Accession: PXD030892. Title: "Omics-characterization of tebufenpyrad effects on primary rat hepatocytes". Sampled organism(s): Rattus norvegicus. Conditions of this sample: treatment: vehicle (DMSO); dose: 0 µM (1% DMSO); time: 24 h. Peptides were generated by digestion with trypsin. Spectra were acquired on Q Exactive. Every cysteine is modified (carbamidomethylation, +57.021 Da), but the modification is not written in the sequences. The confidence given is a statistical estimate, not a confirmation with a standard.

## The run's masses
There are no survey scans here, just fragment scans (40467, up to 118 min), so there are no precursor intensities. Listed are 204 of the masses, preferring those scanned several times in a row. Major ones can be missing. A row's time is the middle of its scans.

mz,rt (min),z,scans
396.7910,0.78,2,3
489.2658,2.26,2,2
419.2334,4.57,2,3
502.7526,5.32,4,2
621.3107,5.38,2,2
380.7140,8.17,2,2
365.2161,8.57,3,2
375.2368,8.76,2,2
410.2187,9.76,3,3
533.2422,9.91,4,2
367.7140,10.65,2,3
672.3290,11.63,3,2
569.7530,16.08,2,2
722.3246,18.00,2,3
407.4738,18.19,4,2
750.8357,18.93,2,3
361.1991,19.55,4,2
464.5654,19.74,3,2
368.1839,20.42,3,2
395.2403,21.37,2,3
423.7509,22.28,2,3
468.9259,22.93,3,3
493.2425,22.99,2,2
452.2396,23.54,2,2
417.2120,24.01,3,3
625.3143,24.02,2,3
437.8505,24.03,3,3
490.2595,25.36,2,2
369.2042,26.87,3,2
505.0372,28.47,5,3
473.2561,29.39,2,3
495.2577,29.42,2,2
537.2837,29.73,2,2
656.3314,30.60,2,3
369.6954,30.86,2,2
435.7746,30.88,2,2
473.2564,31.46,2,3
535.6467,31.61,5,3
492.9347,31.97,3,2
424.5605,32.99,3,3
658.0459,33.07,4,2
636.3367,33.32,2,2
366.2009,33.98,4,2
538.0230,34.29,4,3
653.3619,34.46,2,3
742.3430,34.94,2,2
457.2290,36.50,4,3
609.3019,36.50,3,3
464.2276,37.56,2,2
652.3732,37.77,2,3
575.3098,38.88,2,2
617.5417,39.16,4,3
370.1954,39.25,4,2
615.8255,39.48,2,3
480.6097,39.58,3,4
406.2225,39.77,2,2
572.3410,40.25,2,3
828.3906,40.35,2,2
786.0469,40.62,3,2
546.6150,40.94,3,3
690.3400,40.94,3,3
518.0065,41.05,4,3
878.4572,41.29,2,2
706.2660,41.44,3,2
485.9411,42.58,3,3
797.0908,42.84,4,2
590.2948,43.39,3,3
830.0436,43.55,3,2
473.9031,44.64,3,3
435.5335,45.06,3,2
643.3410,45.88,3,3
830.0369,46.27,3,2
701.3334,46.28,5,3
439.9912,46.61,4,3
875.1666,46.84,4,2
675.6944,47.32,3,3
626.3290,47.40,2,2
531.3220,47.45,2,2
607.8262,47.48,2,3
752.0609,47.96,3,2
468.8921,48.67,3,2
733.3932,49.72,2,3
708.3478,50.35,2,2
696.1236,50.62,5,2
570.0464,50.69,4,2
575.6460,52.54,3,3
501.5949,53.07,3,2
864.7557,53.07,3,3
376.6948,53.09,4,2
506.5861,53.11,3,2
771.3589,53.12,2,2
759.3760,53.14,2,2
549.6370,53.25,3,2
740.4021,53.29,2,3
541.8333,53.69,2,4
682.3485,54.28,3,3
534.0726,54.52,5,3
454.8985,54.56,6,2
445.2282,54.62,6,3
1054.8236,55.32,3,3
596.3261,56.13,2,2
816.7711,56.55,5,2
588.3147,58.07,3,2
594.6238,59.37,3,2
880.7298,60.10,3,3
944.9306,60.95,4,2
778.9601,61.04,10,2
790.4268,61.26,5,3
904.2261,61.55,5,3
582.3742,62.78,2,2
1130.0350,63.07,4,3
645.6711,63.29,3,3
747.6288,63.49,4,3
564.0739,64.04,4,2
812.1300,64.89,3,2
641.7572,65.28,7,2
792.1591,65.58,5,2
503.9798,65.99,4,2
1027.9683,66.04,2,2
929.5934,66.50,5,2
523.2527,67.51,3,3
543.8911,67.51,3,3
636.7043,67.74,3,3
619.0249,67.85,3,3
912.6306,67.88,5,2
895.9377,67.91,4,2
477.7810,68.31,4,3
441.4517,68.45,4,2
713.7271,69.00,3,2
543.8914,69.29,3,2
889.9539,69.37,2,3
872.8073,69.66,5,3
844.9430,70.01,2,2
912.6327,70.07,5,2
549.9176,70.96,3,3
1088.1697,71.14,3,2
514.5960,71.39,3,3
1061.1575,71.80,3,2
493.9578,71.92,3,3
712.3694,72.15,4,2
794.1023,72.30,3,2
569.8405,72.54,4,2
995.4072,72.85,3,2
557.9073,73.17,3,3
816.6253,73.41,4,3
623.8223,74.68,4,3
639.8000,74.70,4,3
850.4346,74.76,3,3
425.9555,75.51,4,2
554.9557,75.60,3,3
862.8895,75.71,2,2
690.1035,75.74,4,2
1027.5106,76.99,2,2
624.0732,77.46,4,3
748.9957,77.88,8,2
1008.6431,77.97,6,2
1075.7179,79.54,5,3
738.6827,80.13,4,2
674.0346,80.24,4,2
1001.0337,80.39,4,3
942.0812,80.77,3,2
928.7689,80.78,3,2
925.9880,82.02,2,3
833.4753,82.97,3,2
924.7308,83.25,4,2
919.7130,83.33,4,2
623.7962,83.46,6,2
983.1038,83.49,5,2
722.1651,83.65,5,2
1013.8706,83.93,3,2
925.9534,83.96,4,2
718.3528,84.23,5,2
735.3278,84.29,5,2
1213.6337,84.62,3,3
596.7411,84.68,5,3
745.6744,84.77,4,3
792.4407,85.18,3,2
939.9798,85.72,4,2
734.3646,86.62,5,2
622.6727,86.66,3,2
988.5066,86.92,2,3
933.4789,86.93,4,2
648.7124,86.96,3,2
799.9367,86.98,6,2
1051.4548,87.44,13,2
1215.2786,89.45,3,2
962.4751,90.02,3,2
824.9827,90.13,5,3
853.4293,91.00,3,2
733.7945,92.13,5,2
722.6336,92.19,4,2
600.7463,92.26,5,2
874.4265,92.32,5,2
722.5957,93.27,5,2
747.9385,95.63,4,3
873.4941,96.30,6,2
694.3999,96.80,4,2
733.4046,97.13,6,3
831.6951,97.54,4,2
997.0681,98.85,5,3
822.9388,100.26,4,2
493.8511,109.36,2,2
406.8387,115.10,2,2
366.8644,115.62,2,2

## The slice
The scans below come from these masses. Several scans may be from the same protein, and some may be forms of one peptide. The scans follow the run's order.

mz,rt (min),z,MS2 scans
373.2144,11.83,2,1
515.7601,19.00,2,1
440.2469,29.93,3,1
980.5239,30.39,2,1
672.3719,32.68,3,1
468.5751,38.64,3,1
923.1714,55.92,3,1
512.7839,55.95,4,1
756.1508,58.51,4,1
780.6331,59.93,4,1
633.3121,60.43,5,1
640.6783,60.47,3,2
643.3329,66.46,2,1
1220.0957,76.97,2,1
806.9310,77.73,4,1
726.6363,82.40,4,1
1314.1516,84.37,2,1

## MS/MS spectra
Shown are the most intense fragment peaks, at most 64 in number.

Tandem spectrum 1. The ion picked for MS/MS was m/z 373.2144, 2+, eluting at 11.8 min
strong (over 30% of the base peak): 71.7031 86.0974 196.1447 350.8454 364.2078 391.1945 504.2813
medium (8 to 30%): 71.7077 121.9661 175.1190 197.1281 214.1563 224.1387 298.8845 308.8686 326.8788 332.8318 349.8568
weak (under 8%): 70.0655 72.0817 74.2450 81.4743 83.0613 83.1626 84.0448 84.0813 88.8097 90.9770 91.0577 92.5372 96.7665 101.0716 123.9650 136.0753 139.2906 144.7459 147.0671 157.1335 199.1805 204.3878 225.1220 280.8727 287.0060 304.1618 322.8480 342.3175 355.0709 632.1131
Proposed peptide: AAVLSER, 85% / something else, 15%
Marked peaks: 86.0974 [L/I immonium] | 391.1945 [y3] | 364.2078 [prec-H2O²⁺] | 504.2813 [y4] | 175.1190 [y1] | 214.1563 [a3] | 224.1387 [b3-H2O] | 304.1618 [y2] | 72.0817 [V immonium] | 84.0448 [E-H2O immonium]

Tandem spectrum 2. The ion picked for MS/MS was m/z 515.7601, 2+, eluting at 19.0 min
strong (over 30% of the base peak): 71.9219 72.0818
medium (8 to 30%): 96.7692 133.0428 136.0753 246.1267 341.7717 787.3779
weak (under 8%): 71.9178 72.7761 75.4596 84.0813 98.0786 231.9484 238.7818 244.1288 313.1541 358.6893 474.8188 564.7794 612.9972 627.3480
Proposed peptide: SGVCIPNQR, 90%
Marked peaks: 72.0818 [V immonium] | 787.3779 [y6] | 133.0428 [C(cam) immonium] | 244.1288 [b3] | 627.3480 [y5]

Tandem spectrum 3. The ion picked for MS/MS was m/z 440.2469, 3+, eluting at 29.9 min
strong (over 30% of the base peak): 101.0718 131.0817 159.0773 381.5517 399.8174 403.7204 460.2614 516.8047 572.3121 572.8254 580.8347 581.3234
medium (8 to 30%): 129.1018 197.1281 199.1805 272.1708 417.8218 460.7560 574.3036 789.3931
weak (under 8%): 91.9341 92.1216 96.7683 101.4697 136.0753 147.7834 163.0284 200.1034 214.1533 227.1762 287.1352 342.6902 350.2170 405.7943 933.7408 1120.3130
Proposed peptide: SAQLLSQYRPR, 99%
Marked peaks: 131.0817 [a2] | 516.8047 [y8²⁺] | 460.2614 [y7²⁺] | 101.0718 [Q immonium] | 580.8347 [y9²⁺] | 159.0773 [b2] | 403.7204 [y6²⁺] | 572.3121 [y9-NH3²⁺] | 199.1805 [int(LL-CO)] | 272.1708 [y2] | 136.0753 [Y immonium] | 287.1352 [b3] | 200.1034 [int(AQ)] | 227.1762 [int(LL)]

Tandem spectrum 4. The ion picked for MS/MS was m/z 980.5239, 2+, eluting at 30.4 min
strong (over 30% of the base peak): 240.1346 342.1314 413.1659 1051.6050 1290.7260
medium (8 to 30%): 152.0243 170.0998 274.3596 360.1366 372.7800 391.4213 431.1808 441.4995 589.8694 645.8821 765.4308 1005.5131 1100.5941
Proposed peptide: (ac)-SETAPAAPAAPAPAEKTPIK, 60% / something else, 40%
Marked peaks: 413.1659 [b4-H2O] | 1290.7260 [y13] | 1051.6050 [y10] | 765.4308 [y16²⁺] | 360.1366 [b3]

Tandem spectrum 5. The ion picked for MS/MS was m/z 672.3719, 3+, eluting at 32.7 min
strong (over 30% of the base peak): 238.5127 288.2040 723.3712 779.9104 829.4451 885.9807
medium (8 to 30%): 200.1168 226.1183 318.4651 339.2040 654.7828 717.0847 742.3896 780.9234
Proposed peptide: unassigned

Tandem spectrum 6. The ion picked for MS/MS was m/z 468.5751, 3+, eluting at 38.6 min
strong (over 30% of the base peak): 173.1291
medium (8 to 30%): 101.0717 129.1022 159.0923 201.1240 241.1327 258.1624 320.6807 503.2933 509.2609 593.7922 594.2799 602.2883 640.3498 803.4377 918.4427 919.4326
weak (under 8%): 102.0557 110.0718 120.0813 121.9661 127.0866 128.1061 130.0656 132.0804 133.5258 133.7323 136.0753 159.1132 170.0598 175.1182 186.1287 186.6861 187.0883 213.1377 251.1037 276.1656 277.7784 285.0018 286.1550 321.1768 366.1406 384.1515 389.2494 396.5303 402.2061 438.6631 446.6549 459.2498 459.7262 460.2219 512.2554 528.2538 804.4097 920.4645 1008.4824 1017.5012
Proposed peptide: TVWVDYHNITR, 99%
Marked peaks: 173.1291 [a2] | 159.0923 [W immonium] | 918.4427 [y7] | 593.7922 [y9-NH3²⁺] | 509.2609 [y8²⁺] | 503.2933 [y4] | 201.1240 [b2] | 640.3498 [y5] | 320.6807 [y5²⁺] | 602.2883 [y9²⁺] | 402.2061 [y6²⁺] | 175.1182 [y1] | 459.7262 [y7²⁺] | 1017.5012 [y8] | 136.0753 [Y immonium] | 276.1656 [y2] | 110.0718 [H immonium] | 286.1550 [int(VW)] | 389.2494 [y3] | 528.2538 [int(YHNI)]

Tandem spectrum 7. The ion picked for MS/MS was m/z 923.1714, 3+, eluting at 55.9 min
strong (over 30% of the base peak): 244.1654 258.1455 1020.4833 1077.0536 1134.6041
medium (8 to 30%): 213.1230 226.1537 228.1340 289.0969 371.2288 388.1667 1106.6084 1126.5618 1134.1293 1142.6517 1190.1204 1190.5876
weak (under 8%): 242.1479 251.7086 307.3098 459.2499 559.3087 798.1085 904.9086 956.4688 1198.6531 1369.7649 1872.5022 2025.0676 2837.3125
Proposed peptide: TGVLQGGPESEVEIVKGSQVLVTVDPK as its M+2 isotope, 55% / something else, 45%
Marked peaks: 244.1654 [y2] | 258.1455 [b3] | 1142.6517 [y11] | 371.2288 [b4] | 228.1340 [int(QV)] | 226.1537 [y2-H2O] | 242.1479 [int(LQ)] | 559.3087 [y5]

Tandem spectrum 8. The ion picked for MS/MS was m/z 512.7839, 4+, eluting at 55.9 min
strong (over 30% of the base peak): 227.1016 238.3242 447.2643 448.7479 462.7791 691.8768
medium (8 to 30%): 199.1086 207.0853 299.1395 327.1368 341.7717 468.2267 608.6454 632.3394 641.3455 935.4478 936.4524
Proposed peptide: IGPEGLVTEVEHGGILGSRK, 60% / something else, 40%
Marked peaks: 691.8768 [y13²⁺] | 462.7791 [y9²⁺] | 447.2643 [y4] | 632.3394 [y12-H2O²⁺] | 641.3455 [y12²⁺]

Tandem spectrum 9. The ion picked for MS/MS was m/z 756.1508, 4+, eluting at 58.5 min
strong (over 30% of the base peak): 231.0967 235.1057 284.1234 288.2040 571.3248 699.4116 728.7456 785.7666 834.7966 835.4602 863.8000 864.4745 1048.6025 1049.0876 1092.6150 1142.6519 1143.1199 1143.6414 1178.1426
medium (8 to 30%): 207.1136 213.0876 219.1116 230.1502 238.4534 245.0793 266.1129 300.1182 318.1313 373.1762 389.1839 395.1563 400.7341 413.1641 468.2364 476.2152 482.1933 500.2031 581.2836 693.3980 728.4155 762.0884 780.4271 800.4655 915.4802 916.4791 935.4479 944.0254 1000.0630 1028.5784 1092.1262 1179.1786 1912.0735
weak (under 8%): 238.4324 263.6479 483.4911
Proposed peptide: EATESFATSPLSYRPVAIALDTKGPEIR as its M+2 isotope, 90%
Marked peaks: 1048.6025 [y19²⁺] | 571.3248 [y5] | 699.4116 [y6] | 728.7456 [y20³⁺ 13C] | 785.7666 [y22³⁺] | 1142.6519 [y21²⁺] | 834.7966 [y23³⁺] | 288.2040 [y2] | 284.1234 [b3-H2O] | 231.0967 [int(TE)] | 863.8000 [y24³⁺] | 1178.1426 [y22²⁺] | 400.7341 [y7²⁺] | 762.0884 [y21³⁺] | 800.4655 [y7] | 300.1182 [int(TES-H2O)] | 1092.1262 [y20²⁺] | 413.1641 [b4-H2O] | 1000.0630 [y18²⁺] | 916.4791 [y8 13C] | 915.4802 [y8] | 728.4155 [y20³⁺] | 318.1313 [int(TES)] | 213.0876 [int(TE-H2O)] | 500.2031 [b5-H2O] | 1028.5784 [y9] | 230.1502 [int(TK)] | 219.1116 [int(FA)]

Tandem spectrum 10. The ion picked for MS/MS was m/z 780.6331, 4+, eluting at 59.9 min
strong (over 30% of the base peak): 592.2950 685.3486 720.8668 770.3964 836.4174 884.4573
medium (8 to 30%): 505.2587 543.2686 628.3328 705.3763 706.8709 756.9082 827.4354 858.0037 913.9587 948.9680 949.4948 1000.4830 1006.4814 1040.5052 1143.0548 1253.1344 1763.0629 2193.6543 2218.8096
Proposed peptide: ARPTRAETSDVANAVLDGADCIMLSGETAK, 90%
Marked peaks: 770.3964 [b15²⁺] | 720.8668 [b14²⁺] | 836.4174 [y8] | 685.3486 [b13²⁺] | 884.4573 [b17²⁺] | 592.2950 [y6] | 628.3328 [b12²⁺] | 705.3763 [y7] | 1040.5052 [prec³⁺] | 949.4948 [y9] | 543.2686 [b10²⁺] | 505.2587 [y5]

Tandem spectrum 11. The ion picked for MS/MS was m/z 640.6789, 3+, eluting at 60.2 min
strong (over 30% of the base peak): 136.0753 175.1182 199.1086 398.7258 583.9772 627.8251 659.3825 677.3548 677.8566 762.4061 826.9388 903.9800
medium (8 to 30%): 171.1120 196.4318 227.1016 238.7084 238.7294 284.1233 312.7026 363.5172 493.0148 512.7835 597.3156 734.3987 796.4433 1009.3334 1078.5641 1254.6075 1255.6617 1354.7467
Proposed peptide: IGPEGLVTEVEHGGILGSR, 99%
Marked peaks: 762.4061 [y15²⁺] | 627.8251 [y12²⁺] | 826.9388 [y16²⁺] | 583.9772 [y17³⁺] | 398.7258 [y8²⁺] | 199.1086 [int(PE-CO)] | 677.8566 [y13²⁺ 13C] | 659.3825 [y7] | 677.3548 [y13²⁺] | 175.1182 [y1] | 903.9800 [y18²⁺] | 284.1233 [int(GPE)] | 227.1016 [int(PE)] | 512.7835 [y10²⁺] | 796.4433 [y8] | 171.1120 [b2]

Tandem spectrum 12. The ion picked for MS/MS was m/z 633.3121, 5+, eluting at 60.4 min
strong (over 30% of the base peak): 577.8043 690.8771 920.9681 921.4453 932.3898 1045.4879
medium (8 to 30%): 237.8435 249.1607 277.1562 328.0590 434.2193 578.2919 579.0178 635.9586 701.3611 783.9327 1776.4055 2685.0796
Proposed peptide: DGDRITCGGIYIGGCWILTAAHCVRPSR as its M+1 isotope, 60% / something else, 40%
Marked peaks: 920.9681 [y16²⁺] | 577.8043 [y10²⁺] | 1045.4879 [b10] | 932.3898 [b9] | 249.1607 [int(IY-CO)] | 783.9327 [y13²⁺] | 277.1562 [int(IY)]

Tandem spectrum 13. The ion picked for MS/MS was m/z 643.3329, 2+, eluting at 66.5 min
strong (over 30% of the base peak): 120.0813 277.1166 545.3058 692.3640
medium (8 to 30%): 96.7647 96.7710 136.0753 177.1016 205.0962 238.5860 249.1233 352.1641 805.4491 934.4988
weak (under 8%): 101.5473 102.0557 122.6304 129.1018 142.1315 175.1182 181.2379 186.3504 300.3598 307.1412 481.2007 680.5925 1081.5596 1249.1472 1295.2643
Proposed peptide: GFFELFPSVSR, 99%
Marked peaks: 120.0813 [F immonium] | 545.3058 [y5] | 692.3640 [y6] | 277.1166 [int(FE)] | 177.1016 [a2] | 805.4491 [y7] | 249.1233 [int(FE-CO)] | 934.4988 [y8] | 205.0962 [b2] | 352.1641 [b3] | 1081.5596 [y9] | 175.1182 [y1] | 102.0557 [E immonium] | 481.2007 [b4]

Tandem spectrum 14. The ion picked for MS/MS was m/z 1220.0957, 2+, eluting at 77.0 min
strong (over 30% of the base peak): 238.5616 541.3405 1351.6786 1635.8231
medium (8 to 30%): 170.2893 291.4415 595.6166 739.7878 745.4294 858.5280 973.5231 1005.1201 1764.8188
Proposed peptide: NSWSTVEANVACFDLGFPLGVR, 60% / something else, 40%
Marked peaks: 1351.6786 [y12] | 541.3405 [y5] | 1635.8231 [y15] | 745.4294 [y7] | 858.5280 [y8]

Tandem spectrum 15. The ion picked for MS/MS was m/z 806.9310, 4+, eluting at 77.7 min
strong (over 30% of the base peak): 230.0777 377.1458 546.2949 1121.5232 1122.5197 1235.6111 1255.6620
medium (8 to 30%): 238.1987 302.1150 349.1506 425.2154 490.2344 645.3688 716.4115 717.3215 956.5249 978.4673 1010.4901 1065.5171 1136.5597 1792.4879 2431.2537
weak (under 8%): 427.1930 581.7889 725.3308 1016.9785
Proposed peptide: YRNYQVWTSLLDWLKPNSQLAVQGVSR as its M+3 isotope, 60% / something else, 40%
Marked peaks: 1255.6620 [y12] | 546.2949 [y5] | 716.4115 [y7] | 645.3688 [y6] | 1010.4901 [b7] | 427.1930 [int(PNSQ)] | 725.3308 [b5]

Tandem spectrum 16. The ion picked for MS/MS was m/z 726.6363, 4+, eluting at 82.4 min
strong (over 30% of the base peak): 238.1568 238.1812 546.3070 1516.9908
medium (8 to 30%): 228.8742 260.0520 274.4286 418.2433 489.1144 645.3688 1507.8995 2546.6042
Proposed peptide: NYQVWTSLLDWLKPNSQLAVQGVSR as its M+1 isotope, 55% / something else, 45%
Marked peaks: 546.3070 [y5] | 418.2433 [y4] | 645.3688 [y6]

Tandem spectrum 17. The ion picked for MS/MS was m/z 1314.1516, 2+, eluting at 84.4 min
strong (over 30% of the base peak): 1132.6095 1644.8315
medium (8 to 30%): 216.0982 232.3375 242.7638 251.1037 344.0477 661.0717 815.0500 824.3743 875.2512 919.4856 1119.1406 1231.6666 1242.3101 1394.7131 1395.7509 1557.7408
Proposed peptide: VASYFDWISYYVGRPLVSQYNV as its M+1 isotope, 60% / something else, 40%
Marked peaks: 1132.6095 [y10] | 1644.8315 [y14] | 251.1037 [int(SY)] | 1231.6666 [y11] | 919.4856 [y8] | 216.0982 [int(SQ)]

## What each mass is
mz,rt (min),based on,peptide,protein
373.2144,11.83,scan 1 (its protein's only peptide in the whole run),AAVLSER,Lrrc45 (rests on one peptide)
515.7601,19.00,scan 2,SGVCIPNQR,Cfi
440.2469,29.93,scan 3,SAQLLSQYRPR,Pklr
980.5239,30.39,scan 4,(ac)-SETAPAAPAAPAPAEKTPIK (uncertain),"H1-4, if the peptide is right"
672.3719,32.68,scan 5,unknown,-
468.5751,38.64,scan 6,TVWVDYHNITR,Pklr
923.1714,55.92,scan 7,TGVLQGGPESEVEIVKGSQVLVTVDPK as its M+2 isotope (uncertain),"Pklr, if the peptide is right"
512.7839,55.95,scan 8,IGPEGLVTEVEHGGILGSRK (uncertain),"Pklr, if the peptide is right"
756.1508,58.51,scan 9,EATESFATSPLSYRPVAIALDTKGPEIR as its M+2 isotope,Pklr
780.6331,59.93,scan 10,ARPTRAETSDVANAVLDGADCIMLSGETAK,Pklr
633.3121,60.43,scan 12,DGDRITCGGIYIGGCWILTAAHCVRPSR as its M+1 isotope (uncertain),"Cfi, if the peptide is right"
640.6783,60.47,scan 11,IGPEGLVTEVEHGGILGSR,Pklr
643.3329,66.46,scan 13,GFFELFPSVSR,Dnpep
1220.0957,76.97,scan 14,NSWSTVEANVACFDLGFPLGVR (uncertain),"Cfi, if the peptide is right"
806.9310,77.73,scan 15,YRNYQVWTSLLDWLKPNSQLAVQGVSR as its M+3 isotope (uncertain),"Cfi, if the peptide is right"
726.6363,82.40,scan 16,NYQVWTSLLDWLKPNSQLAVQGVSR as its M+1 isotope (uncertain),"Cfi, if the peptide is right"
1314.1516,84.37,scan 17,VASYFDWISYYVGRPLVSQYNV as its M+1 isotope (uncertain),"Cfi, if the peptide is right"

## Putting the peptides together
- Scans 3, 6, 9, 10 and 11: 5 peptides of Pyruvate kinase PKLR (Pklr, P12928). These scans cover residues 136-163, 199-209, 231-249, 381-410 and 480-490 of its 574 residues. Scans 7 and 8 may belong here too.